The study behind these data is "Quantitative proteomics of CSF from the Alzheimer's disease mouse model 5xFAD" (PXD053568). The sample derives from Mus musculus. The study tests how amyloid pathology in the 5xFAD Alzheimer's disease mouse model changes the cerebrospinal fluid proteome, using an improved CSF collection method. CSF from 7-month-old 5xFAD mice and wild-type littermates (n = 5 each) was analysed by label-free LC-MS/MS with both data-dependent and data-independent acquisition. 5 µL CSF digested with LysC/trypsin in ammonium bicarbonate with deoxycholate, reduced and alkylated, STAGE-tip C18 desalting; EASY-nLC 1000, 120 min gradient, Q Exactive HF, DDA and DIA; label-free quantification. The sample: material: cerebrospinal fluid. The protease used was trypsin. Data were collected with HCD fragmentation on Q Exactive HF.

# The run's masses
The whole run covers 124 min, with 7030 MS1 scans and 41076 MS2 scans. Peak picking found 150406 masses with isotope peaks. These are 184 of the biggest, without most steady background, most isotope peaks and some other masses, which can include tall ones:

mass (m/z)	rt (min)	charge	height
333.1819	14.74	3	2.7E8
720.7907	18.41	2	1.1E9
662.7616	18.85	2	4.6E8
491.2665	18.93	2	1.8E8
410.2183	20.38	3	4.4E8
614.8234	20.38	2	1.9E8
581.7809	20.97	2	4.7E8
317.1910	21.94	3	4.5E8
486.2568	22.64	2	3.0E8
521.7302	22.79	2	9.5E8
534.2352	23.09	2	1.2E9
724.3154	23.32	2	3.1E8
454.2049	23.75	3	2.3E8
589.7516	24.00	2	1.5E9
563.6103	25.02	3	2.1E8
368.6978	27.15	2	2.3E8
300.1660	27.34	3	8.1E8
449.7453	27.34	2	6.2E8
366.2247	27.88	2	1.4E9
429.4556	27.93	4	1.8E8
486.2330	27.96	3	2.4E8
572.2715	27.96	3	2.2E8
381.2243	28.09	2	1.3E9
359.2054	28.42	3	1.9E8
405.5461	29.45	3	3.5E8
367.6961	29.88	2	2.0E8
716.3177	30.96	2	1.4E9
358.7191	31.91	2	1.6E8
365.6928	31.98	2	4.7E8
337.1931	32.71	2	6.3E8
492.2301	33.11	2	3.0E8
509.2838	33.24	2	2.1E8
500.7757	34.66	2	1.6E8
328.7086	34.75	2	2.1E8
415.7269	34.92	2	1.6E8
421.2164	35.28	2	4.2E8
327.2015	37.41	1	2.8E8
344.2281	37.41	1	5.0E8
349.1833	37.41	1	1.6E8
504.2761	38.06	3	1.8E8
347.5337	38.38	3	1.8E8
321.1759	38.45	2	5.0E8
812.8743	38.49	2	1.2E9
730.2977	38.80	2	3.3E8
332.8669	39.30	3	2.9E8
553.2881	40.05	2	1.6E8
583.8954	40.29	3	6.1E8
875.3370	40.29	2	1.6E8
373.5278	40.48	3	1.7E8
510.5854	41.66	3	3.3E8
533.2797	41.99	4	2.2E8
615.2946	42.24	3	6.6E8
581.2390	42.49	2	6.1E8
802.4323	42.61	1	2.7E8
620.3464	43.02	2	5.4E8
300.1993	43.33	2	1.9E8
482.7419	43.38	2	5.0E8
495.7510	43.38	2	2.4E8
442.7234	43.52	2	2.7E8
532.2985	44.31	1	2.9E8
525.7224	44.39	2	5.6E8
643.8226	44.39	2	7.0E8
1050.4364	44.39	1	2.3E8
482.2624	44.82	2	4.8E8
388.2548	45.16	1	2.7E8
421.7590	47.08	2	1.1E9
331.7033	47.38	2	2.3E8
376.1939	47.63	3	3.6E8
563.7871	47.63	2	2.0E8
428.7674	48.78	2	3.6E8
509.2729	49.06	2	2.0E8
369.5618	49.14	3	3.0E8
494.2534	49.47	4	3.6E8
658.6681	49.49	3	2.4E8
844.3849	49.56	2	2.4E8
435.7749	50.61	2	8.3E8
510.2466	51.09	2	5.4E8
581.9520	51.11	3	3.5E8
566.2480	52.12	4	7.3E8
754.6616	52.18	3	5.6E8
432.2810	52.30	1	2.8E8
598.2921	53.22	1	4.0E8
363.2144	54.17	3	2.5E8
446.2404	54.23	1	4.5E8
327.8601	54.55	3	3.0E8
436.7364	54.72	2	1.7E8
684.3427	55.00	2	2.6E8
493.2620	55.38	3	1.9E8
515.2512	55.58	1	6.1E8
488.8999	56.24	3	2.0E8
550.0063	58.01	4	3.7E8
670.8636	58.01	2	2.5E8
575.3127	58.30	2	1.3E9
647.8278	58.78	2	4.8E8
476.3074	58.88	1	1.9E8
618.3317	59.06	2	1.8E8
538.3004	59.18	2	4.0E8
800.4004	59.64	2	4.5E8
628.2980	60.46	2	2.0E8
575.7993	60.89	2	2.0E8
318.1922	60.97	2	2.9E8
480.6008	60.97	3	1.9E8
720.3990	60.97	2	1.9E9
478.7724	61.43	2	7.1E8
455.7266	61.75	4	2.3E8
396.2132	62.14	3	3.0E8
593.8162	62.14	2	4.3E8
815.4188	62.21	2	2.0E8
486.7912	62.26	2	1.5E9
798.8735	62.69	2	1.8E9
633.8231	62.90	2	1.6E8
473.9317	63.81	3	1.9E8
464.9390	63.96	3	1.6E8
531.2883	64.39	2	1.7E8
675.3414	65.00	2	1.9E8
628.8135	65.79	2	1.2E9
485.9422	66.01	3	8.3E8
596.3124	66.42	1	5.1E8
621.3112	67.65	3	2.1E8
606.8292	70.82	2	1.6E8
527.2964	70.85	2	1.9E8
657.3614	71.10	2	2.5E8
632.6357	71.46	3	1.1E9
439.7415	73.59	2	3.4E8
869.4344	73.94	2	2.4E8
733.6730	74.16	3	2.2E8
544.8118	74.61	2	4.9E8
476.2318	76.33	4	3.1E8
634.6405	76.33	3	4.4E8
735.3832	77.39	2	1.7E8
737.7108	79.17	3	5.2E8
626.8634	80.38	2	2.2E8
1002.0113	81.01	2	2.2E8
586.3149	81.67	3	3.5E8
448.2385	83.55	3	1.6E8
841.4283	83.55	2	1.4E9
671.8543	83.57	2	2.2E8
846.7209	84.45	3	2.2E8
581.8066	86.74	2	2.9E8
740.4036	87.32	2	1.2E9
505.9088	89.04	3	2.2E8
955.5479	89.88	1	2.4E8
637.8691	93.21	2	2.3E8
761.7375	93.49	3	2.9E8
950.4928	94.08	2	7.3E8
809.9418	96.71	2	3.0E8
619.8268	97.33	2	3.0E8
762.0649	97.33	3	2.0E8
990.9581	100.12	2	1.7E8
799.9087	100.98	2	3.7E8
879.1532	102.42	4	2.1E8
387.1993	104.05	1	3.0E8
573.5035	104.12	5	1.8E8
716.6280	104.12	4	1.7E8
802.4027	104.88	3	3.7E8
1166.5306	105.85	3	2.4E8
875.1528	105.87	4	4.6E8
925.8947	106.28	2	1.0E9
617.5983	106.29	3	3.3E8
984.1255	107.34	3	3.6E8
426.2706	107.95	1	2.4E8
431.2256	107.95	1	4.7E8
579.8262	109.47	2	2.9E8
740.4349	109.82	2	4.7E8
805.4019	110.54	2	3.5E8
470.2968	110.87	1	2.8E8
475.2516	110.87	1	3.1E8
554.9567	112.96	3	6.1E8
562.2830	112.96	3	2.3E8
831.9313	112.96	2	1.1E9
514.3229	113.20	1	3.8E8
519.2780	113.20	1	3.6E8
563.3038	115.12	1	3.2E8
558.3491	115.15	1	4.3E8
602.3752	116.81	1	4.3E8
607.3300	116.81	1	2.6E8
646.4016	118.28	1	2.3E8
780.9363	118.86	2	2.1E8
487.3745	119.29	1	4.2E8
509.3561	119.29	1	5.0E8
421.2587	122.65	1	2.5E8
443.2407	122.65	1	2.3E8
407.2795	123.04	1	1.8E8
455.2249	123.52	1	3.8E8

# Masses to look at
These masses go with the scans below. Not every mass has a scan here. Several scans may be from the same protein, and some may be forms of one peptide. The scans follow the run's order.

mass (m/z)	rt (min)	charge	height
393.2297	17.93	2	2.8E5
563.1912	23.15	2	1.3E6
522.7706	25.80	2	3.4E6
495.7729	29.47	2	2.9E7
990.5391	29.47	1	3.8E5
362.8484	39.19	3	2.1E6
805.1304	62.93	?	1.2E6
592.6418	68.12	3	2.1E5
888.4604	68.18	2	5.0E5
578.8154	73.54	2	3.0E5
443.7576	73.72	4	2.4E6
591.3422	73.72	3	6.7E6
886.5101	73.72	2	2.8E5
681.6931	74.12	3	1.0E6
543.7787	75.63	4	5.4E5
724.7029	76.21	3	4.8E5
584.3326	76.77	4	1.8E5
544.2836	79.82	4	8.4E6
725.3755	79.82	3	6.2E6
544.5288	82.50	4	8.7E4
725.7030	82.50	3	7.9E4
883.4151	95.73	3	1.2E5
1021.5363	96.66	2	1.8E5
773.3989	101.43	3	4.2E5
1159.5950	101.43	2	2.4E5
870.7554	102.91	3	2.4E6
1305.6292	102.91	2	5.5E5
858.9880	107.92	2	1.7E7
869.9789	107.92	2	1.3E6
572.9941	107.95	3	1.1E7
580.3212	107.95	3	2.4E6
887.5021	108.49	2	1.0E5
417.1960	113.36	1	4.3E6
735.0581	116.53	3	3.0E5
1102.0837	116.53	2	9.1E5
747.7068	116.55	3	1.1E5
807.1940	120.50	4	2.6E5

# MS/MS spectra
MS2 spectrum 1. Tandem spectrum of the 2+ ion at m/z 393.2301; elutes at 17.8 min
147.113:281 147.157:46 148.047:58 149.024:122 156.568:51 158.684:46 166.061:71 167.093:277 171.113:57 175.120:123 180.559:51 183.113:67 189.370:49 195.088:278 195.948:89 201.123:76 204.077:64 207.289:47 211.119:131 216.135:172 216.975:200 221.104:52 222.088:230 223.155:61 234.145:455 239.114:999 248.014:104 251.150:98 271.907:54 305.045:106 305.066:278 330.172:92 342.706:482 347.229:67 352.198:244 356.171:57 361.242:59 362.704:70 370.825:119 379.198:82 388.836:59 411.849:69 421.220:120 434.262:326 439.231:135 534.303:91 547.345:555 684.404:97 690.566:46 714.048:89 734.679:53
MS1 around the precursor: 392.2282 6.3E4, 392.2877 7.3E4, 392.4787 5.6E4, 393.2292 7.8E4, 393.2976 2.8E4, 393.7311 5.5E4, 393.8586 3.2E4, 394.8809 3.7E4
Best hit: THISISK
Chance of being right: 99%
Source protein: Complement C4-B (C4b, P01029) (or a close relative)
Ions assigned: 147.113: y1, 234.145: y2, 347.229: y3, 434.262: y4, 547.345: y5, 684.404: y6, 342.706: y6++, 239.114: b2, 352.198: b3, 439.231: b4, 216.135: y2-H2O, 221.104: b2-H2O, 421.220: b4-H2O, 534.303: b5-H2O, 211.119: a2, 183.113: internal-IS-H2O, 201.123: internal-IS, 223.155: internal-HI-CO, 251.150: internal-HI

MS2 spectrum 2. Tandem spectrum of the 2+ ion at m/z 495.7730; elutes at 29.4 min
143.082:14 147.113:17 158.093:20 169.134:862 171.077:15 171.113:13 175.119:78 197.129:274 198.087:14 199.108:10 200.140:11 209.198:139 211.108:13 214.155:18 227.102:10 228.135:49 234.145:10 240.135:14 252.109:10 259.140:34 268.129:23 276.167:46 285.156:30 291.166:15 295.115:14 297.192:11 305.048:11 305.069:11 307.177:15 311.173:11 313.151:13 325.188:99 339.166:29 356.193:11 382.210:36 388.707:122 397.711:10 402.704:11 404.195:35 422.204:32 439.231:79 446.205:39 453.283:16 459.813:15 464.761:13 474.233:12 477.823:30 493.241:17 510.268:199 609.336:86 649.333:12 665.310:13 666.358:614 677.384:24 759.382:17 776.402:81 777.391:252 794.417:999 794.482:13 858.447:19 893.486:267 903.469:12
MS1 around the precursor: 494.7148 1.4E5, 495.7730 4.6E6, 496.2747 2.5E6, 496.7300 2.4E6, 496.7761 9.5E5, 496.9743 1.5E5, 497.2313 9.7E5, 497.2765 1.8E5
Best hit: PVQGVAYTR
Chance of being right: 99%
Source protein: Complement C4-B (C4b, P01029) (or a close relative)
Ions assigned: 175.119: y1, 276.167: y2, 439.231: y3, 510.268: y4, 609.336: y5, 666.358: y6, 794.417: y7, 397.711: y7++, 893.486: y8, 197.129: b2, 325.188: b3, 382.210: b4, 158.093: y1-NH3, 259.140: y2-NH3, 422.204: y3-NH3, 493.241: y4-NH3, 649.333: y6-NH3, 776.402: y7-H2O, 777.391: y7-NH3, 388.707: y7-H2O++, 307.177: b3-H2O, 169.134: a2, 297.192: a3, 171.113: internal-VA, 200.140: internal-VQ-CO, 228.135: internal-VQ, 285.156: internal-VQG, 356.193: internal-QGVA

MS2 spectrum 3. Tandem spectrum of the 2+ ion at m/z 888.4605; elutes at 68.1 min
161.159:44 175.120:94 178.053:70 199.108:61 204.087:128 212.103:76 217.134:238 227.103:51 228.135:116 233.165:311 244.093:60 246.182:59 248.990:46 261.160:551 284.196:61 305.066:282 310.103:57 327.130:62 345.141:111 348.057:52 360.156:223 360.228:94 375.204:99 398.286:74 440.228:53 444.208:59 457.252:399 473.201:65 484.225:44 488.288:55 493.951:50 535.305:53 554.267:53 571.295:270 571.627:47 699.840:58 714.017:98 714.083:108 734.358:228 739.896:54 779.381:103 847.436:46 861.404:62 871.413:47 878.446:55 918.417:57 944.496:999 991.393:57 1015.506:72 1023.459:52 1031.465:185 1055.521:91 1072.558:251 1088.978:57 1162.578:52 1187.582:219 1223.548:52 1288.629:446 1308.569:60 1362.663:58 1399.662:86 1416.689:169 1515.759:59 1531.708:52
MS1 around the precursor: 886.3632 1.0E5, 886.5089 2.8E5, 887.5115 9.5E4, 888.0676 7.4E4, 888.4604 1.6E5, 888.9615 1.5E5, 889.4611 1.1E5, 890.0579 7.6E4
Best hit: IFVQTDQPIYNPGQR
Chance of being right: 99%
Source protein: Complement C4-B (C4b, P01029) (or a close relative)
Ions assigned: 175.120: y1, 457.252: y4, 571.295: y5, 734.358: y6, 847.436: y7, 944.496: y8, 1072.558: y9, 1187.582: y10, 1288.629: y11, 1515.759: y13, 261.160: b2, 360.228: b3, 488.288: b4, 440.228: y4-NH3, 554.267: y5-NH3, 1055.521: y9-NH3, 699.840: y12-H2O++, 233.165: a2, 212.103: internal-NP, 228.135: internal-VQ, 244.093: internal-DQ, 327.130: internal-QTD-H2O, 345.141: internal-QTD, 375.204: internal-FVQ, 444.208: internal-VQTD, 473.201: internal-QTDQ

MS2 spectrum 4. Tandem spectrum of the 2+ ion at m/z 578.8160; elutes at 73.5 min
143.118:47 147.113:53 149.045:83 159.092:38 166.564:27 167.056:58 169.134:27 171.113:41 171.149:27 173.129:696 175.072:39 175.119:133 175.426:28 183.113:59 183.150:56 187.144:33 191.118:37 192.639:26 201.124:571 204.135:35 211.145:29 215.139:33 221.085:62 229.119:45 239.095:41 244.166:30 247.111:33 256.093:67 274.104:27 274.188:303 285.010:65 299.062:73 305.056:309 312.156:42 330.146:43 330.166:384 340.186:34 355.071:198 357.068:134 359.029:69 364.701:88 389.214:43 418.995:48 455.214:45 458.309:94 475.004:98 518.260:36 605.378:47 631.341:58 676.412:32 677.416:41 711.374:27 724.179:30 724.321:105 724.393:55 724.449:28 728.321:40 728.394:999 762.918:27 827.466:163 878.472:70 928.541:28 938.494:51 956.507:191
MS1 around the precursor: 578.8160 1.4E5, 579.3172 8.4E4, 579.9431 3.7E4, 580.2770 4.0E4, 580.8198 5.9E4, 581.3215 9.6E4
Best hit: SLEVPLEDVR
Chance of being right: 99%
Source protein: Complement C4-B (C4b, P01029) (or a close relative)
Ions assigned: 175.119: y1, 274.188: y2, 389.214: y3, 518.260: y4, 631.341: y5, 728.394: y6, 364.701: y6++, 827.466: y7, 956.507: y8, 201.124: b2, 330.166: b3, 711.374: y6-NH3, 938.494: y8-H2O, 183.113: b2-H2O, 312.156: b3-H2O, 173.129: a2, 183.150: internal-PL-CO, 211.145: internal-PL, 229.119: internal-EV, 340.186: internal-PLE, 455.214: internal-PLED

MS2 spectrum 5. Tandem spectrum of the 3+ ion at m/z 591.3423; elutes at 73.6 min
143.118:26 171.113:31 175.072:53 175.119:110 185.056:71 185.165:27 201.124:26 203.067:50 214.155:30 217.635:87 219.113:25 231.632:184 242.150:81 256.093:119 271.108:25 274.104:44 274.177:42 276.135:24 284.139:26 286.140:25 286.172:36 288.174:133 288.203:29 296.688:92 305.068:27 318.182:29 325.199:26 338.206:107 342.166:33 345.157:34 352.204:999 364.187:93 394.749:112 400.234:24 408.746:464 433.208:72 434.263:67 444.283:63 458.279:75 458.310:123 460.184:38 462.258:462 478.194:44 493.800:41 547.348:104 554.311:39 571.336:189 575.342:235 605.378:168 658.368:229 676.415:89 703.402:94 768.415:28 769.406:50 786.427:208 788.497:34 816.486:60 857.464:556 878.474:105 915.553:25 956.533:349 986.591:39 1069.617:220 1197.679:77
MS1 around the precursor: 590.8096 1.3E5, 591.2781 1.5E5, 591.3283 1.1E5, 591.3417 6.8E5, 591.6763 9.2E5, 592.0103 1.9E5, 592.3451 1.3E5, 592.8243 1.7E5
Best hit: RAPHIQLVAQSPWLR
Chance of being right: 99%
Source protein: Complement C4-B (C4b, P01029)
Ions assigned: 175.119: y1, 288.203: y2, 571.336: y4, 286.172: y4++, 658.368: y5, 786.427: y6, 857.464: y7, 956.533: y8, 1069.617: y9, 1197.679: y10, 325.199: b3, 462.258: b4, 231.632: b4++, 575.342: b5, 288.174: b5++, 703.402: b6, 352.204: b6++, 816.486: b7, 408.746: b7++, 915.553: b8, 458.279: b8++, 986.591: b9, 493.800: b9++, 554.311: y4-NH3, 768.415: y6-H2O, 769.406: y6-NH3, 400.234: b7-NH3++, 434.263: a4, 547.348: a5, 143.118: internal-VA-CO, 171.113: internal-VA, 214.155: internal-IQ-CO, 242.150: internal-IQ, 284.139: internal-PW

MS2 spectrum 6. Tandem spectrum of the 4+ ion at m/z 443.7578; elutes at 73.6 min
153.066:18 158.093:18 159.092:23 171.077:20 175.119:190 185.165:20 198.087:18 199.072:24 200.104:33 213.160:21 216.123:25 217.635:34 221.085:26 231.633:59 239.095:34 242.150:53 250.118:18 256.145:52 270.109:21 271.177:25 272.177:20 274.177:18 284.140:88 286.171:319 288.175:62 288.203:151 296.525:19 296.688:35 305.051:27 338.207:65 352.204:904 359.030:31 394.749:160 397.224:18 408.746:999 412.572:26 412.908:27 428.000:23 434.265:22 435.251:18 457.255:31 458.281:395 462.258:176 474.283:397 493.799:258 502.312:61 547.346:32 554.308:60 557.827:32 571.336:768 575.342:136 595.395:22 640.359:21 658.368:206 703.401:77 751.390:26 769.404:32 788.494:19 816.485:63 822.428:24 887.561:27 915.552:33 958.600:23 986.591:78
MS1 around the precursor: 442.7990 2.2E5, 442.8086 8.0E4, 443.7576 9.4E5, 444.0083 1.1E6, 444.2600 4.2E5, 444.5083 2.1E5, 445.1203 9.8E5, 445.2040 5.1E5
The same neutral mass as scan 5, at another charge and at about the same time. Shared peaks include that scan's b8++, b9, b9++, y1, y2, y4, y4++ and y5.
Best hit: RAPHIQLVAQSPWLR
Chance of being right: 99%
Source protein: Complement C4-B (C4b, P01029)
Ions assigned: 175.119: y1, 288.203: y2, 474.283: y3, 571.336: y4, 286.171: y4++, 658.368: y5, 462.258: b4, 231.633: b4++, 575.342: b5, 288.175: b5++, 703.401: b6, 352.204: b6++, 816.485: b7, 408.746: b7++, 915.552: b8, 458.281: b8++, 986.591: b9, 493.799: b9++, 557.827: b10++, 158.093: y1-NH3, 271.177: y2-NH3, 457.255: y3-NH3, 554.308: y4-NH3, 640.359: y5-H2O, 769.404: y6-NH3, 434.265: a4, 547.346: a5, 788.494: a7, 887.561: a8, 958.600: a9, 185.165: internal-LV-CO, 200.104: internal-AQ, 213.160: internal-LV, 242.150: internal-IQ, 256.145: internal-PW-CO, 284.140: internal-PW, 397.224: internal-PWL, 159.092: imm. W

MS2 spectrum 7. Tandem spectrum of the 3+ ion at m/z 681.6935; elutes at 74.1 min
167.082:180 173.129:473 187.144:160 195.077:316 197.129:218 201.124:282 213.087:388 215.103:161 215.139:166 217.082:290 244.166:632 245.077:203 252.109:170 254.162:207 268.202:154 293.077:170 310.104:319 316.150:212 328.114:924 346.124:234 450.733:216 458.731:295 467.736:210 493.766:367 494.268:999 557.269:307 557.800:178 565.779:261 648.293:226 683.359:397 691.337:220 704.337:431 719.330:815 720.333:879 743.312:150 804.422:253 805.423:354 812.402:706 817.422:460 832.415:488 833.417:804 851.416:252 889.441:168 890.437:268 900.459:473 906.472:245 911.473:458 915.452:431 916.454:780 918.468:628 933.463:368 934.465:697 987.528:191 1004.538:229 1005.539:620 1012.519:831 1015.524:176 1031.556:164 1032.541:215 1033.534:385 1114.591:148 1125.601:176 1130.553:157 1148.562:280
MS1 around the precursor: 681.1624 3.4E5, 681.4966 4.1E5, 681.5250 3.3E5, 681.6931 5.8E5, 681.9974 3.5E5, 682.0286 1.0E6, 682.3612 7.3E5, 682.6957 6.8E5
Best hit: RPSTDFLTITVENSHGLR
Chance of being right: 99%
Source protein: Complement C4-B (C4b, P01029) (or a close relative)
Ions assigned: 683.359: y6, 812.402: y7, 911.473: y8, 1012.519: y9, 1125.601: y10, 254.162: b2, 557.269: b5, 704.337: b6, 817.422: b7, 918.468: b8, 1031.556: b9, 900.459: b8-H2O, 450.733: b8-H2O++, 1114.591: b10-H2O, 557.800: b10-H2O++

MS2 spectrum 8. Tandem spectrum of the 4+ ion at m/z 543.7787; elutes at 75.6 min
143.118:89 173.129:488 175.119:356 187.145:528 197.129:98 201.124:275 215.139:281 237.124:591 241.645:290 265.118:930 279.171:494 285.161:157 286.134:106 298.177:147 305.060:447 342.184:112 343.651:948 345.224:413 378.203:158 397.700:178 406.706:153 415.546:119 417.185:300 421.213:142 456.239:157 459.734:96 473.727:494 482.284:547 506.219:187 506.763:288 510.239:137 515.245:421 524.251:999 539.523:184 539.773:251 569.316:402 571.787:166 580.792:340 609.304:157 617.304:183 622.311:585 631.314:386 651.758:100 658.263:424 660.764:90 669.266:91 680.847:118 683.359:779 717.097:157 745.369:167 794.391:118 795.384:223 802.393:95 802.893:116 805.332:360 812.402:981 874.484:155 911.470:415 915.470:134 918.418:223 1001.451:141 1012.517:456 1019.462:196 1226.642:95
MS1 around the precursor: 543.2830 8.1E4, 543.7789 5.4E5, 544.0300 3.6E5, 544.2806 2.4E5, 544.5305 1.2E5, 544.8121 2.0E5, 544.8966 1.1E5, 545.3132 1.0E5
Best hit: M(ox)RPSTD(-h2o)FLTITVENSHGLR
Chance of being right: 40%
Also possible: M(ox)RPS(-h2o)TDFLTITVENSHGLR (prob. 25%); M(ox)RPST(-h2o)DFLTITVENSHGLR (prob. 20%)
Source protein: Complement C4-B (C4b, P01029) (or a close relative)
Ions assigned under the best match: 175.119: y1, 345.224: y3, 482.284: y4, 241.645: y4++, 569.316: y5, 285.161: y5++, 683.359: y6, 342.184: y6++, 812.402: y7, 406.706: y7++, 911.470: y8, 456.239: y8++, 1012.517: y9, 506.763: y9++, 1226.642: y11, 343.651: b6++, 417.185: b7++, 473.727: b8++, 524.251: b9++, 580.792: b10++, 631.314: b11++, 680.847: b12++, 745.369: b13++, 802.393: b14++, 794.391: y7-H2O, 397.700: y7-H2O++, 286.134: b2-H2O, 669.266: b6-NH3, 515.245: b9-H2O++, 571.787: b10-H2O++, 622.311: b11-H2O++, 539.523: precursor-NH3++++, 173.129: internal-TV-CO, 187.145: internal-LT-CO, 197.129: internal-LT-H2O, 201.124: internal-TV, 215.139: internal-LT, 539.773: precursor-NH3++++ isotope, 802.893: b14++ isotope

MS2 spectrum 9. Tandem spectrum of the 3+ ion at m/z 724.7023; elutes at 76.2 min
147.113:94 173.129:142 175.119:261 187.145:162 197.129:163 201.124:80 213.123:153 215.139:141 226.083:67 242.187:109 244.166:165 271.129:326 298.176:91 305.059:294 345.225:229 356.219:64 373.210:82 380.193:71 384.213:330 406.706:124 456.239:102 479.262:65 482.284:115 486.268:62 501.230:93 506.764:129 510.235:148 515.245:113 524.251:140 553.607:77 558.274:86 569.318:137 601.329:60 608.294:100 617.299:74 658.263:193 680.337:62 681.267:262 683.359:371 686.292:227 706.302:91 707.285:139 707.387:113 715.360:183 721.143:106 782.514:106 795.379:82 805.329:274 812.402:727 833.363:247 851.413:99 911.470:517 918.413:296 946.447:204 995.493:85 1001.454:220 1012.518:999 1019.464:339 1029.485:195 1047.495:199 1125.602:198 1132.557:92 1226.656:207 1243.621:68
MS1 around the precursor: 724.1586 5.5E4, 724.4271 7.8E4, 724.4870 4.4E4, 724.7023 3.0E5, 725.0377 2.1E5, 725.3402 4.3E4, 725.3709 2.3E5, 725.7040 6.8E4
Best hit: M(ox)RPSTD(-h2o)FLTITVENSHGLR
Chance of being right: 45%
Also possible: M(ox)RPS(-h2o)TDFLTITVENSHGLR (prob. 20%); M(ox)RPST(-h2o)DFLTITVENSHGLR (prob. 15%)
Source protein: Complement C4-B (C4b, P01029) (or a close relative)
Ions assigned under the best match: 175.119: y1, 345.225: y3, 482.284: y4, 569.318: y5, 683.359: y6, 812.402: y7, 406.706: y7++, 911.470: y8, 456.239: y8++, 1012.518: y9, 506.764: y9++, 1125.602: y10, 1226.656: y11, 686.292: b6, 833.363: b7, 946.447: b8, 1047.495: b9, 524.251: b9++, 795.379: y7-NH3, 995.493: y9-NH3, 1029.485: b9-H2O, 515.245: b9-H2O++, 1243.621: b11-H2O, 173.129: internal-TV-CO, 187.145: internal-LT-CO, 197.129: internal-LT-H2O, 201.124: internal-TV, 215.139: internal-LT

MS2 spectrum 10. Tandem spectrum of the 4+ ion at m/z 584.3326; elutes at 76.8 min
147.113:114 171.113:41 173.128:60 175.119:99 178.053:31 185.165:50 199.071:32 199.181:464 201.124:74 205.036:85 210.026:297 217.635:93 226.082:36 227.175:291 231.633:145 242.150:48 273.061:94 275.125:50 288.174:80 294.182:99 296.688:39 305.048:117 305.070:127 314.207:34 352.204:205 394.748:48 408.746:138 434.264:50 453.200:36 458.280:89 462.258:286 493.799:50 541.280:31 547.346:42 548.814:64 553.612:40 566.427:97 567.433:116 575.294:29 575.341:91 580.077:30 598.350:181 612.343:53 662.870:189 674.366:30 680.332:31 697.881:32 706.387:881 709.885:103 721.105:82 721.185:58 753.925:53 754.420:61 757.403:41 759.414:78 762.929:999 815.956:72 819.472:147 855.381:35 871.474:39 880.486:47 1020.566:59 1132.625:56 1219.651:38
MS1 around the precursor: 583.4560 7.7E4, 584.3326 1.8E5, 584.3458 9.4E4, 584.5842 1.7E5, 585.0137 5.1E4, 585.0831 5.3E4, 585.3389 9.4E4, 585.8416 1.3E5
Best hit: RAPHIQLVAQSPWLRNTAFK picked at isotope +1
Chance of being right: 99%
Source protein: Complement C4-B (C4b, P01029)
Ions assigned: 147.113: y1, 294.182: y2, 1132.625: y9, 1219.651: y10, 674.366: y11++, 709.885: y12++, 759.414: y13++, 815.956: y14++, 462.258: b4, 231.633: b4++, 575.341: b5, 288.174: b5++, 352.204: b6++, 408.746: b7++, 458.280: b8++, 493.799: b9++, 1020.566: b18++, 871.474: y15-NH3++, 434.264: a4, 547.346: a5

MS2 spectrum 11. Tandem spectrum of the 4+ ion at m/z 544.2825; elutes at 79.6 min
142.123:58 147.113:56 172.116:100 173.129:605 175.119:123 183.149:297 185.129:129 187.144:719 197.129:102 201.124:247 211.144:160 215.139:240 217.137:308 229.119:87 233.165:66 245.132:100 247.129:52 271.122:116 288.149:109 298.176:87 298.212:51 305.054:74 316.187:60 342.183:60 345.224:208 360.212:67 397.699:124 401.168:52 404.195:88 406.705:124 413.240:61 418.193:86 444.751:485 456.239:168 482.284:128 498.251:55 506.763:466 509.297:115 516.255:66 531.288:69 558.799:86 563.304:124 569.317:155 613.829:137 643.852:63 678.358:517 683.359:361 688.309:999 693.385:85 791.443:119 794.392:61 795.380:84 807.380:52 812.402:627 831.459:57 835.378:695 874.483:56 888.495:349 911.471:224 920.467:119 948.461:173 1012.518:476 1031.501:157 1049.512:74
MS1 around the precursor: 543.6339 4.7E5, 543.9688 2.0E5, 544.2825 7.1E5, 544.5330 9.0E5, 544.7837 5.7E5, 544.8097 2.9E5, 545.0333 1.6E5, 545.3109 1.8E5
Against scan 7, this peptide measures about 131.04 Da heavier. Shared peaks include that scan's y6, y7, y8 and y9. Moved by the same mass: scan 7's b5 to 688.309 (b6 here), b6 to 835.378 (b7 here), b7 to 948.461 (b8 here), b8 to 1049.512 (b9 here).
Best hit: MRPSTDFLTITVENSHGLR
Chance of being right: 99%
Source protein: Complement C4-B (C4b, P01029) (or a close relative)
Ions assigned: 175.119: y1, 345.224: y3, 482.284: y4, 569.317: y5, 683.359: y6, 342.183: y6++, 812.402: y7, 406.705: y7++, 911.471: y8, 456.239: y8++, 1012.518: y9, 506.763: y9++, 563.304: y10++, 613.829: y11++, 288.149: b2, 688.309: b6, 835.378: b7, 418.193: b7++, 948.461: b8, 1049.512: b9, 794.392: y7-H2O, 795.380: y7-NH3, 397.699: y7-H2O++, 498.251: y9-NH3++, 271.122: b2-NH3, 1031.501: b9-H2O, 516.255: b9-H2O++, 807.380: a7, 920.467: a8, 173.129: internal-TV-CO, 187.144: internal-LT-CO, 197.129: internal-LT-H2O, 201.124: internal-TV, 215.139: internal-LT, 229.119: internal-VE, 298.176: internal-TIT-H2O, 316.187: internal-TIT, 401.168: internal-PSTD

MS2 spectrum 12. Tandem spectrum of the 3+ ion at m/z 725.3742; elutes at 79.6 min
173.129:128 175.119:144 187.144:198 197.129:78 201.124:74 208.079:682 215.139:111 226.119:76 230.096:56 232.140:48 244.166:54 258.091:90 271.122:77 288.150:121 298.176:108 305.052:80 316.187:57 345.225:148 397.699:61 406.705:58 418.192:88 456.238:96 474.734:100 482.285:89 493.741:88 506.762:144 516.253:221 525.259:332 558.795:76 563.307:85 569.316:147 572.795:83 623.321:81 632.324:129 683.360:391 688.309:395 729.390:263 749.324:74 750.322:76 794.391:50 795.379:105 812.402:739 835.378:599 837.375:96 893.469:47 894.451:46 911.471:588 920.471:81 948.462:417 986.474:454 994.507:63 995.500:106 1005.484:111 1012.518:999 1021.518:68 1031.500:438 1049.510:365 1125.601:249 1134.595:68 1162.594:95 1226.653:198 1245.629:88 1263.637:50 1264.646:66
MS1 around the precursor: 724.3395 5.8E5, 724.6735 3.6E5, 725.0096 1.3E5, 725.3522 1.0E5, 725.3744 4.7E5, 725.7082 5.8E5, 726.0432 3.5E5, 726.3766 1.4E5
The same neutral mass as scan 11, in a different charge state and at about the same time. The peaks in common include that scan's y6, y7, y7++, y8, y8++, y9, y9++ and y10++.
Best hit: MRPSTDFLTITVENSHGLR
Chance of being right: 99%
Source protein: Complement C4-B (C4b, P01029) (or a close relative)
Ions assigned: 175.119: y1, 345.225: y3, 482.285: y4, 569.316: y5, 683.360: y6, 812.402: y7, 406.705: y7++, 911.471: y8, 456.238: y8++, 1012.518: y9, 506.762: y9++, 1125.601: y10, 563.307: y10++, 1226.653: y11, 288.150: b2, 688.309: b6, 835.378: b7, 418.192: b7++, 948.462: b8, 474.734: b8++, 1049.510: b9, 525.259: b9++, 1162.594: b10, 1263.637: b11, 632.324: b11++, 794.391: y7-H2O, 795.379: y7-NH3, 397.699: y7-H2O++, 894.451: y8-NH3, 994.507: y9-H2O, 995.500: y9-NH3, 271.122: b2-NH3, 1031.500: b9-H2O, 516.253: b9-H2O++, 572.795: b10-H2O++, 1245.629: b11-H2O, 623.321: b11-H2O++, 920.471: a8, 1021.518: a9, 1134.595: a10, 173.129: internal-TV-CO, 187.144: internal-LT-CO, 197.129: internal-LT-H2O, 201.124: internal-TV, 215.139: internal-LT, 298.176: internal-TIT-H2O, 316.187: internal-TIT, 1264.646: b11 isotope

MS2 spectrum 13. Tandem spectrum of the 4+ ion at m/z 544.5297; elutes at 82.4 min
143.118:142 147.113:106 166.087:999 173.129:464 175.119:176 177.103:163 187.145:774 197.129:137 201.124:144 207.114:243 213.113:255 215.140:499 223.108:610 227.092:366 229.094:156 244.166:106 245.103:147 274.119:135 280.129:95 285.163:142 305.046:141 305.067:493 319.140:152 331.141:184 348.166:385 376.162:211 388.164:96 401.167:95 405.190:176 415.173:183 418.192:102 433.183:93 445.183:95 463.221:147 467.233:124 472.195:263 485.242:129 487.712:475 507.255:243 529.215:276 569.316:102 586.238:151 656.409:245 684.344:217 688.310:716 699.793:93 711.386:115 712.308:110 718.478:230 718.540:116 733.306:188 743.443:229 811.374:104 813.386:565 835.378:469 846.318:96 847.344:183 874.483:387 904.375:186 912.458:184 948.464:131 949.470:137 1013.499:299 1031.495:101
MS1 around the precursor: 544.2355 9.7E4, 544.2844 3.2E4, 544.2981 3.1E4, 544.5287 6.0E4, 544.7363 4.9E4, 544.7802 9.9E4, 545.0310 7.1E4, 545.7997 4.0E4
Against scan 11, this peptide measures about 0.99 Da heavier. Recurring here: that scan's b6, b7, b7++, b8, y1 and y5. Moved by the same mass, divided by the ion's charge: scan 11's y6 to 684.344, y7 to 813.386, y8 to 912.458, y9 to 1013.499, y9++ to 507.255.
Best hit: MRPSTDFLTITVEN(deam)SHGLR
Chance of being right: 99%
Source protein: Complement C4-B (C4b, P01029) (or a close relative)
Ions assigned: 175.119: y1, 569.316: y5, 285.163: y5++, 684.344: y6, 813.386: y7, 912.458: y8, 1013.499: y9, 507.255: y9++, 688.310: b6, 835.378: b7, 418.192: b7++, 948.464: b8, 1031.495: b9-H2O, 401.167: internal-PSTD, 949.470: b8 isotope

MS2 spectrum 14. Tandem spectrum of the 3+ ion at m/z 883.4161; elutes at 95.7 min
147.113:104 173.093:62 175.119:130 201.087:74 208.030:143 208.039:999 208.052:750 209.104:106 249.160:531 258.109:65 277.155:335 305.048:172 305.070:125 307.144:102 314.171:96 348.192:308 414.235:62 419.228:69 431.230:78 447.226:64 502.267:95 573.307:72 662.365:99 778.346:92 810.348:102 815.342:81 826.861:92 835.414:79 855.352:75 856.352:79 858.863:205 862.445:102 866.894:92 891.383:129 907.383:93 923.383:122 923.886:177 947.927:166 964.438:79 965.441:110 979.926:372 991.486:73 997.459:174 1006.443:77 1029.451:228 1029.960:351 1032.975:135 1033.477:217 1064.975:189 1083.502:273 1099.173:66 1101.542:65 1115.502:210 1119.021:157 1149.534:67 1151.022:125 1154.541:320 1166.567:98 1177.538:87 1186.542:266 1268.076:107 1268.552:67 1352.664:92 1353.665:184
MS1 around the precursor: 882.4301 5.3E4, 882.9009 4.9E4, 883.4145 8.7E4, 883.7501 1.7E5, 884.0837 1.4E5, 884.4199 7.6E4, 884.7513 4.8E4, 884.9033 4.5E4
Best hit: LYAATAVIESPGGEM(ox)EEAELTSWR, carrying a sodium ion in place of a proton (+21.982 Da) at an undetermined site
Chance of being right: 65%
Also possible: LYAATAVIESP(ox)GGEMEEAELTSWR + a sodium ion in place of a proton (+21.982 Da) (site open) (prob. 25%)
Source protein: Complement C4-B (C4b, P01029) (or a close relative)
Ions assigned under the best match: 175.119: y1, 662.365: y5, 862.445: y7, 991.486: y8, 815.342: y14++, 858.863: y15++, 923.383: y16++, 979.926: y17++, 1029.451: y18++, 1064.975: y19++, 1115.502: y20++, 1151.022: y21++, 1186.542: y22++, 1268.076: y23++, 277.155: b2, 348.192: b3, 419.228: b4, 826.861: y15-CH4SO++, 891.383: y16-CH4SO++, 947.927: y17-CH4SO++, 997.459: y18-CH4SO++, 1032.975: y19-CH4SO++, 1083.502: y20-CH4SO++, 1119.021: y21-CH4SO++, 1154.541: y22-CH4SO++, 1177.538: y22-H2O++, 502.267: b5-H2O, 573.307: b6-H2O, 249.160: a2, 314.171: internal-AEL, 923.886: y16++ isotope, 1029.960: y18++ isotope, 1033.477: y19-CH4SO++ isotope

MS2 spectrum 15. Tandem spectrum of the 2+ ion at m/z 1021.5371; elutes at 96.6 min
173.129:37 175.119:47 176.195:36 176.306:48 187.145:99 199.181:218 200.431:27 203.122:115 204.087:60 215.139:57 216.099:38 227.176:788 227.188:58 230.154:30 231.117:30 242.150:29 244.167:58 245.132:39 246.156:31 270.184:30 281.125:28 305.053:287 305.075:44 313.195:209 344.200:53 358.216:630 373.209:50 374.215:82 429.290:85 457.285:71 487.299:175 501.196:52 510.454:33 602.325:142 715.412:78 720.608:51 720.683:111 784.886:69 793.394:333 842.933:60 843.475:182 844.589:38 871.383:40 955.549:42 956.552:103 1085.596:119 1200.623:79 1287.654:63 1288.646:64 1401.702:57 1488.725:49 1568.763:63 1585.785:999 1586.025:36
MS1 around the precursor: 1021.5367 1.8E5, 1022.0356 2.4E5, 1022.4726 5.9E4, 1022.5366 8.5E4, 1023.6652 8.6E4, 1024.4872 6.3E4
Best hit: ILMVPSNSDEIQLDIQAR
Chance of being right: 99%
Source protein: Complement C4-B (C4b, P01029) (or a close relative)
Ions assigned: 175.119: y1, 246.156: y2, 374.215: y3, 487.299: y4, 602.325: y5, 715.412: y6, 843.475: y7, 956.552: y8, 1085.596: y9, 1200.623: y10, 1287.654: y11, 1401.702: y12, 1488.725: y13, 1585.785: y14, 793.394: y14++, 842.933: y15++, 227.176: b2, 358.216: b3, 457.285: b4, 1568.763: y14-NH3, 784.886: y14-NH3++, 199.181: a2, 429.290: a4, 203.122: internal-MV-CO, 231.117: internal-MV, 242.150: internal-IQ, 245.132: internal-LM, 344.200: internal-LMV, 501.196: internal-PSNSD

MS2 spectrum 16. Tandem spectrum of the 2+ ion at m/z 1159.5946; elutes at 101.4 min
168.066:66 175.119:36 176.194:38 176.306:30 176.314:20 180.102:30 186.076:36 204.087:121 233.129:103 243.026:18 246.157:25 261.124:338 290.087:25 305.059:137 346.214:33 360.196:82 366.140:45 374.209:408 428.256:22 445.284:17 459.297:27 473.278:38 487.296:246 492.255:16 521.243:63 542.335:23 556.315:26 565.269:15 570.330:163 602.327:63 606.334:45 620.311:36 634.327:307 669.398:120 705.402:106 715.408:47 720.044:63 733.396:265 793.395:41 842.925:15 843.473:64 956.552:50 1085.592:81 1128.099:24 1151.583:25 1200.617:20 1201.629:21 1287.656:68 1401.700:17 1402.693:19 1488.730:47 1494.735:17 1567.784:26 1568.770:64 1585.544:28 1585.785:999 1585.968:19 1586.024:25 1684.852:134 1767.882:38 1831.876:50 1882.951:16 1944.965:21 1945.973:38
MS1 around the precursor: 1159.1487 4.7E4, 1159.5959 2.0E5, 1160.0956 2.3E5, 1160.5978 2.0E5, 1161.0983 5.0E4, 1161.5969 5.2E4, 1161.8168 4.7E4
Relative to scan 15, this peptide measures about 276.11 Da heavier. Recurring here: scan 15's y9, y10, y11, y12, y13, y14, y14++ and y15++. Shifted by that mass: that scan's b3 to 634.327 (b5 here), b4 to 733.396 (b6 here).
Best hit: PYILM(ox)VPSNSDEIQLDIQAR
Chance of being right: 99%
Source protein: Complement C4-B (C4b, P01029) (or a close relative)
Ions assigned: 175.119: y1, 246.157: y2, 602.327: y5, 715.408: y6, 843.473: y7, 956.552: y8, 1085.592: y9, 1200.617: y10, 1287.656: y11, 1401.700: y12, 1488.730: y13, 1585.785: y14, 793.395: y14++, 1684.852: y15, 842.925: y15++, 261.124: b2, 374.209: b3, 487.296: b4, 634.327: b5, 733.396: b6, 1831.876: b16, 1944.965: b17, 1567.784: y14-H2O, 1568.770: y14-NH3, 1767.882: y16-CH4SO, 570.330: b5-CH4SO, 669.398: b6-CH4SO, 233.129: a2, 346.214: a3, 459.297: a4, 606.334: a5, 705.402: a6, 360.196: internal-LM(ox)V, 473.278: internal-ILM(ox)V, 1201.629: y10 isotope, 1402.693: y12 isotope, 1945.973: b17 isotope

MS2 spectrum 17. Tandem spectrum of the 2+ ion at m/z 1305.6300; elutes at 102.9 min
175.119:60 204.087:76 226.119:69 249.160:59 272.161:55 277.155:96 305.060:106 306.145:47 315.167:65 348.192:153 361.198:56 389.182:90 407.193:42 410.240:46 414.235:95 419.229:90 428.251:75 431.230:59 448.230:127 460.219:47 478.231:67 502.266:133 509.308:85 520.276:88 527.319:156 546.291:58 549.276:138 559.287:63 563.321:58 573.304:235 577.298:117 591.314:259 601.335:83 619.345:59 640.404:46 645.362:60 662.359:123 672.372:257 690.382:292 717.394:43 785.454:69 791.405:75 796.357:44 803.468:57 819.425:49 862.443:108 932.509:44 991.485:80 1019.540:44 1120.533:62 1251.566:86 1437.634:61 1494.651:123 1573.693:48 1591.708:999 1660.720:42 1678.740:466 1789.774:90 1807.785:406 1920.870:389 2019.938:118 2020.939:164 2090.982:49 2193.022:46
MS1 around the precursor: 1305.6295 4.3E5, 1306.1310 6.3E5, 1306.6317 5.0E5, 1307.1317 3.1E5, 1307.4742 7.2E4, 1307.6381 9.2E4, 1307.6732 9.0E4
Best hit: LYAATAVIESPGGEMEEAELTSWR
Chance of being right: 99%
Source protein: Complement C4-B (C4b, P01029) (or a close relative)
Ions assigned: 175.119: y1, 361.198: y2, 448.230: y3, 549.276: y4, 662.359: y5, 791.405: y6, 862.443: y7, 991.485: y8, 1120.533: y9, 1251.566: y10, 1437.634: y12, 1494.651: y13, 1591.708: y14, 796.357: y14++, 1678.740: y15, 1807.785: y16, 1920.870: y17, 2019.938: y18, 2090.982: y19, 277.155: b2, 348.192: b3, 419.229: b4, 520.276: b5, 591.314: b6, 690.382: b7, 803.468: b8, 932.509: b9, 1019.540: b10, 1573.693: y14-H2O, 1660.720: y15-H2O, 1789.774: y16-H2O, 502.266: b5-H2O, 573.304: b6-H2O, 672.372: b7-H2O, 785.454: b8-H2O, 249.160: a2, 563.321: a6, 272.161: internal-TAV, 306.145: internal-YAA, 315.167: internal-AATA, 407.193: internal-YAAT, 2020.939: y18 isotope

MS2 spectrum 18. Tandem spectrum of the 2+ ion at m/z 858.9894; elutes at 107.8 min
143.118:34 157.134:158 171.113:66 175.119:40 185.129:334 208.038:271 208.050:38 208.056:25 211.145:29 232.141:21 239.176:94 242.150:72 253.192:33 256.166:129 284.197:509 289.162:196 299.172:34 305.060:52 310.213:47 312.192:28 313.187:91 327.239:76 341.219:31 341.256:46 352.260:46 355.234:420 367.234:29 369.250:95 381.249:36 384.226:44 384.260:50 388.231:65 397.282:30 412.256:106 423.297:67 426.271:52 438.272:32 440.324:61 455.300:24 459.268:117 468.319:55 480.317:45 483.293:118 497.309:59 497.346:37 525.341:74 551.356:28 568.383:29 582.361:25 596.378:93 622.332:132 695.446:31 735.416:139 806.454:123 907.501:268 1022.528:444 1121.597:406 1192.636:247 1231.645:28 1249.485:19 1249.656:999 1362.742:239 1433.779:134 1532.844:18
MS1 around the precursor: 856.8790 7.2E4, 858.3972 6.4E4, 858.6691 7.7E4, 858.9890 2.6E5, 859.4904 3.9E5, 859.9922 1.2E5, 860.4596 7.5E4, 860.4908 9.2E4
Best hit: ALVALGAVDTALYAVGGR
Chance of being right: 99%
Source protein: a variant or close relative of Complement C4-B (C4b, P01029)
Ions assigned: 175.119: y1, 232.141: y2, 289.162: y3, 388.231: y4, 459.268: y5, 622.332: y6, 735.416: y7, 806.454: y8, 907.501: y9, 1022.528: y10, 1121.597: y11, 1192.636: y12, 1249.656: y13, 1362.742: y14, 1433.779: y15, 1532.844: y16, 185.129: b2, 284.197: b3, 355.234: b4, 468.319: b5, 525.341: b6, 596.378: b7, 695.446: b8, 1231.645: y13-H2O, 157.134: a2, 327.239: a4, 440.324: a5, 497.346: a6, 568.383: a7, 143.118: internal-VA-CO, 171.113: internal-VA, 242.150: internal-ALG, 313.187: internal-ALGA, 341.219: internal-VALG, 397.282: internal-LVAL

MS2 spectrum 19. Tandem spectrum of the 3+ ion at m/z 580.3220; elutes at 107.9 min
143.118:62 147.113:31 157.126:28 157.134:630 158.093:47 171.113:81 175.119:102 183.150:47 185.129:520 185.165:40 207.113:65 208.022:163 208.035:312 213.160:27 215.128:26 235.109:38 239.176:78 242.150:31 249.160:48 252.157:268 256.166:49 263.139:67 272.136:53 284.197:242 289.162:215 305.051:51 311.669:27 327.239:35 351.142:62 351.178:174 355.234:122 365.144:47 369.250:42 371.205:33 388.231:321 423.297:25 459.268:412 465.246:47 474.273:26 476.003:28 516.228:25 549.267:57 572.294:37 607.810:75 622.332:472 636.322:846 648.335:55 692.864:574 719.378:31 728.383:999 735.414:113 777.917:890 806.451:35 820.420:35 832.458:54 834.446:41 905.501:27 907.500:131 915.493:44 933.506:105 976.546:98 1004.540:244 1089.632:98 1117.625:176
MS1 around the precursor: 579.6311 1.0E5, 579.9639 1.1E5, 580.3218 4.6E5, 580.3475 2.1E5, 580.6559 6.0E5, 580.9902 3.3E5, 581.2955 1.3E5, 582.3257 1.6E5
Compared with scan 18, this peptide measures about 21.98 Da heavier. The peaks in common include that scan's y1, y3, y4, y5, y6, y7, y8 and y9.
Best hit: ALVALGAVDTALYAVGGR with a sodium ion in place of a proton (+21.982 Da); the site is not settled
Chance of being right: 90%
Source protein: a variant or close relative of Complement C4-B (C4b, P01029)
Ions assigned: 175.119: y1, 289.162: y3, 388.231: y4, 459.268: y5, 622.332: y6, 311.669: y6++, 735.414: y7, 806.451: y8, 907.500: y9, 572.294: y11++, 607.810: y12++, 636.322: y13++, 692.864: y14++, 728.383: y15++, 777.917: y16++, 185.129: b2, 284.197: b3, 355.234: b4, 832.458: b9, 933.506: b10, 1004.540: b11, 1117.625: b12, 158.093: y1-NH3, 272.136: y3-NH3, 371.205: y4-NH3, 719.378: y15-H2O++, 915.493: b10-H2O, 157.134: a2, 327.239: a4, 976.546: a11, 1089.632: a12, 143.118: internal-VA-CO, 171.113: internal-VA, 185.165: internal-LV-CO, 207.113: internal-YA-CO, 213.160: internal-LV, 235.109: internal-YA, 242.150: internal-ALG, 365.144: internal-GAVD(na)

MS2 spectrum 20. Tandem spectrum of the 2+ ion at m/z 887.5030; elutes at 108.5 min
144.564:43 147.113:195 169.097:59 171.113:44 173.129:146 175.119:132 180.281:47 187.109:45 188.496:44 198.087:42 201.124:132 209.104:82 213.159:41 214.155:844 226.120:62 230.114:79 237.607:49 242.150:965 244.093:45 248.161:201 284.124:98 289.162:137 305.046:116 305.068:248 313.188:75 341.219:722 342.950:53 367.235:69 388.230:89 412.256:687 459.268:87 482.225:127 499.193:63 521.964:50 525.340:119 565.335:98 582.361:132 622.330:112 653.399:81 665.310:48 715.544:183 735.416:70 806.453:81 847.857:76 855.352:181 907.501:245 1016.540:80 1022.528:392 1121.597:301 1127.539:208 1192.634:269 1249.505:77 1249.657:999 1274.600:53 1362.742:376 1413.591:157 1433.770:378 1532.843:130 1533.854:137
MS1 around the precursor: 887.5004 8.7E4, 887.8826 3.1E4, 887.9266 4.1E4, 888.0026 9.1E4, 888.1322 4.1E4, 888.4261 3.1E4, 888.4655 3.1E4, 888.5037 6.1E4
Against scan 18, this peptide measures about 57.03 Da heavier. Recurring here: scan 18's y9, y10, y11, y12, y13, y14, y15 and y16. Moved by the same mass: scan 18's b2 to 242.150, b3 to 341.219, b4 to 412.256, b5 to 525.340, b6 to 582.361.
Best hit: (cam)-ALVALGAVDTALYAVGGR
Chance of being right: 70%
Source protein: a variant or close relative of Complement C4-B (C4b, P01029), if the peptide is right
Ions assigned: 175.119: y1, 289.162: y3, 388.230: y4, 459.268: y5, 622.330: y6, 735.416: y7, 806.453: y8, 907.501: y9, 1022.528: y10, 1121.597: y11, 1192.634: y12, 1249.657: y13, 1362.742: y14, 1433.770: y15, 1532.843: y16, 242.150: b2, 341.219: b3, 412.256: b4, 525.340: b5, 582.361: b6, 653.399: b7, 214.155: a2, 171.113: internal-VA, 213.159: internal-LV, 313.188: internal-ALGA, 1533.854: y16 isotope

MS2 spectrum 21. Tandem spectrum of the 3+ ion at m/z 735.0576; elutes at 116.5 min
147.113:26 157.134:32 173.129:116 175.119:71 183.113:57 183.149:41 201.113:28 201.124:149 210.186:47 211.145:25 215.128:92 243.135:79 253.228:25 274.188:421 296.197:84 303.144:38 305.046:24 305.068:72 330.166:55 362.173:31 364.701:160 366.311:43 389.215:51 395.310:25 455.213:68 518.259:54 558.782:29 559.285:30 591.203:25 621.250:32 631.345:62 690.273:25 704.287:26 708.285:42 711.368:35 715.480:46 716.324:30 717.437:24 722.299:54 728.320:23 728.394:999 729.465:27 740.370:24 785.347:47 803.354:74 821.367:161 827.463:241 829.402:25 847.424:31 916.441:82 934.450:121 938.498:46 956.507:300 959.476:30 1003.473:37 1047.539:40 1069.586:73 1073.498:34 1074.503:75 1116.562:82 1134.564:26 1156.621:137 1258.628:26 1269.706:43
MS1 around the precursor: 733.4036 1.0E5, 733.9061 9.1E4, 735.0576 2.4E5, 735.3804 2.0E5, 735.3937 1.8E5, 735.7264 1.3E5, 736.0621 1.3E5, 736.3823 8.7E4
Against scan 4, the neutral mass is about 1046.53 Da heavier. Recurring here: scan 4's y2, y3, y4, y5, y6, y6++, y7 and y8.
Best hit: LSSGDDFVLLSLEVPLEDVR
Chance of being right: 99%
Source protein: Complement C4-B (C4b, P01029) (or a close relative)
Ions assigned: 175.119: y1, 274.188: y2, 389.215: y3, 518.259: y4, 631.345: y5, 728.394: y6, 364.701: y6++, 827.463: y7, 956.507: y8, 1069.586: y9, 1156.621: y10, 1269.706: y11, 201.124: b2, 722.299: b7, 821.367: b8, 934.450: b9, 1047.539: b10, 1134.564: b11, 711.368: y6-NH3, 938.498: y8-H2O, 183.113: b2-H2O, 704.287: b7-H2O, 803.354: b8-H2O, 916.441: b9-H2O, 1116.562: b11-H2O, 173.129: a2, 183.149: internal-PL-CO, 211.145: internal-PL, 243.135: internal-LE, 330.166: internal-SLE, 362.173: internal-DFV, 455.213: internal-PLED

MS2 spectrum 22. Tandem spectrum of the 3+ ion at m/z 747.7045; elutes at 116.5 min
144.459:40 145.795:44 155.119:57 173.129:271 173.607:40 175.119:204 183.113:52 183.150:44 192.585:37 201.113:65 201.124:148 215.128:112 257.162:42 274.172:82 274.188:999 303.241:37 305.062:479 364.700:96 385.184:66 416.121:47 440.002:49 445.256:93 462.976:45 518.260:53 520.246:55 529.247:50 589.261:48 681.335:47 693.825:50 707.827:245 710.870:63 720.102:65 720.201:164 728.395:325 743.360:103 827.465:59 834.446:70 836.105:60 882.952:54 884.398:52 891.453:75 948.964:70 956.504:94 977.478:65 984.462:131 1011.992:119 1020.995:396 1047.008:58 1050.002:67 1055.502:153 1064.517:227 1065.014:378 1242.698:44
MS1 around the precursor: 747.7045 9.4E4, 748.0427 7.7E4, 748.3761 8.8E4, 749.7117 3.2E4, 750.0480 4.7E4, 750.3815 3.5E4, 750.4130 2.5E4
Compared with scan 21, the neutral mass is about 37.94 Da heavier. Recurring here: that scan's b2, y1, y2, y4, y6, y6++, y7 and y8.
Best hit: LSSGDDFVLLSLEVPLEDVR with a calcium ion in place of two protons (+37.947 Da) (unlocalised)
Chance of being right: 90%
Source protein: Complement C4-B (C4b, P01029) (or a close relative)
Ions assigned: 175.119: y1, 274.188: y2, 518.260: y4, 728.395: y6, 364.700: y6++, 827.465: y7, 956.504: y8, 891.453: y15++, 948.964: y16++, 977.478: y17++, 1020.995: y18++, 1064.517: y19++, 201.124: b2, 257.162: y2-NH3, 882.952: y15-NH3++, 1011.992: y18-H2O++, 1055.502: y19-H2O++, 183.113: b2-H2O, 173.129: a2, 1065.014: y19++ isotope

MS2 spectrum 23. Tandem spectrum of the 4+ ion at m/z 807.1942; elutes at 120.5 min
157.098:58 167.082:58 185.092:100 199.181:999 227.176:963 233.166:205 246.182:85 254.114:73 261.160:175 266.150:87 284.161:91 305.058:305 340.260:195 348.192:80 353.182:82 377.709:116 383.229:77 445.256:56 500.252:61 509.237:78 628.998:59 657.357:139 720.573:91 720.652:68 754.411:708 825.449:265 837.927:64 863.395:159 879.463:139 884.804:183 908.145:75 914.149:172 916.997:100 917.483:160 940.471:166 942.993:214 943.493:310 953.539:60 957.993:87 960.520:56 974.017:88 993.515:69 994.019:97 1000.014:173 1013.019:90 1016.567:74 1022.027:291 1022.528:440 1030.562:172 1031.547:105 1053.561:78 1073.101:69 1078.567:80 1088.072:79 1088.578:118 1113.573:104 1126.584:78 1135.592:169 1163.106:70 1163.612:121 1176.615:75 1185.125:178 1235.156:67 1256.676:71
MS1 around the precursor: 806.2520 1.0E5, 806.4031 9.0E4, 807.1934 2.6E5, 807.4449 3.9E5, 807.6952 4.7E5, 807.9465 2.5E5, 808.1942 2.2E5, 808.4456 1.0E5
Best hit: no peptide assigned

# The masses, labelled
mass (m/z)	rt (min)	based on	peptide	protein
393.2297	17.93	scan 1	THISISK	C4b (or a close relative)
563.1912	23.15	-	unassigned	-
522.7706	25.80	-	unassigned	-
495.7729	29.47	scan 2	PVQGVAYTR	C4b (or a close relative)
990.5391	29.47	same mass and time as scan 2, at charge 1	PVQGVAYTR	C4b (or a close relative)
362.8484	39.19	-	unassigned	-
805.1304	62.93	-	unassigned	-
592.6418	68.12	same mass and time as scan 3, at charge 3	IFVQTDQPIYNPGQR	C4b (or a close relative)
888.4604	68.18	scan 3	IFVQTDQPIYNPGQR	C4b (or a close relative)
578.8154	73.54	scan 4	SLEVPLEDVR	C4b (or a close relative)
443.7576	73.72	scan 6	RAPHIQLVAQSPWLR	C4b
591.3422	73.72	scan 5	RAPHIQLVAQSPWLR	C4b
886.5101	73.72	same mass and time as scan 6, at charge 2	RAPHIQLVAQSPWLR	C4b
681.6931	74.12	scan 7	RPSTDFLTITVENSHGLR	C4b (or a close relative)
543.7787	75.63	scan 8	M(ox)RPSTD(-h2o)FLTITVENSHGLR (site uncertain)	C4b (or a close relative)
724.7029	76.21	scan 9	M(ox)RPSTD(-h2o)FLTITVENSHGLR (site uncertain)	C4b (or a close relative)
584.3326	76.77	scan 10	RAPHIQLVAQSPWLRNTAFK picked at isotope +1	C4b
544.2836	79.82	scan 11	MRPSTDFLTITVENSHGLR	C4b (or a close relative)
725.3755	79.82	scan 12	MRPSTDFLTITVENSHGLR	C4b (or a close relative)
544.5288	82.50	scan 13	MRPSTDFLTITVEN(deam)SHGLR	C4b (or a close relative)
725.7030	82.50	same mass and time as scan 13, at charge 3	MRPSTDFLTITVEN(deam)SHGLR	C4b (or a close relative)
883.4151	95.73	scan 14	LYAATAVIESPGGEM(ox)EEAELTSWR with a sodium ion in place of a proton (+21.982 Da); the site is not settled (site uncertain)	C4b (or a close relative)
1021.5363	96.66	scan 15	ILMVPSNSDEIQLDIQAR	C4b (or a close relative)
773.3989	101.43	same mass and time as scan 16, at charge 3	PYILM(ox)VPSNSDEIQLDIQAR	C4b (or a close relative)
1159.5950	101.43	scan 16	PYILM(ox)VPSNSDEIQLDIQAR	C4b (or a close relative)
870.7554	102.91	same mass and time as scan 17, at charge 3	LYAATAVIESPGGEMEEAELTSWR	C4b (or a close relative)
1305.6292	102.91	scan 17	LYAATAVIESPGGEMEEAELTSWR	C4b (or a close relative)
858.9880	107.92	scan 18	ALVALGAVDTALYAVGGR	a variant or close relative of C4b
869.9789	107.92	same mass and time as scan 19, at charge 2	ALVALGAVDTALYAVGGR plus a sodium ion in place of a proton (+21.982 Da), site not determined	a variant or close relative of C4b
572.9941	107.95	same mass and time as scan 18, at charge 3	ALVALGAVDTALYAVGGR	a variant or close relative of C4b
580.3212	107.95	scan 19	ALVALGAVDTALYAVGGR with a sodium ion in place of a proton (+21.982 Da) (unlocalised)	a variant or close relative of C4b
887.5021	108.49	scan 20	(cam)-ALVALGAVDTALYAVGGR (uncertain)	a variant or close relative of C4b, if the peptide is right
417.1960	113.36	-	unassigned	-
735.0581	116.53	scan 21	LSSGDDFVLLSLEVPLEDVR	C4b (or a close relative)
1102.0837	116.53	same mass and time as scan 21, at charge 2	LSSGDDFVLLSLEVPLEDVR	C4b (or a close relative)
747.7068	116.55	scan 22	LSSGDDFVLLSLEVPLEDVR + a calcium ion in place of two protons (+37.947 Da) (site open)	C4b (or a close relative)
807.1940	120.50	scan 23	unassigned	-

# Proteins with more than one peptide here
- Scans 1, 2, 3, 4, 5, 6, 7, 8, 9, 10, 11, 12, 13, 14, 15, 16, 17, 18, 19, 21 and 22: 13 peptides of Complement C4-B (C4b, P01029) or of its close relatives. Scan 20 may belong here too.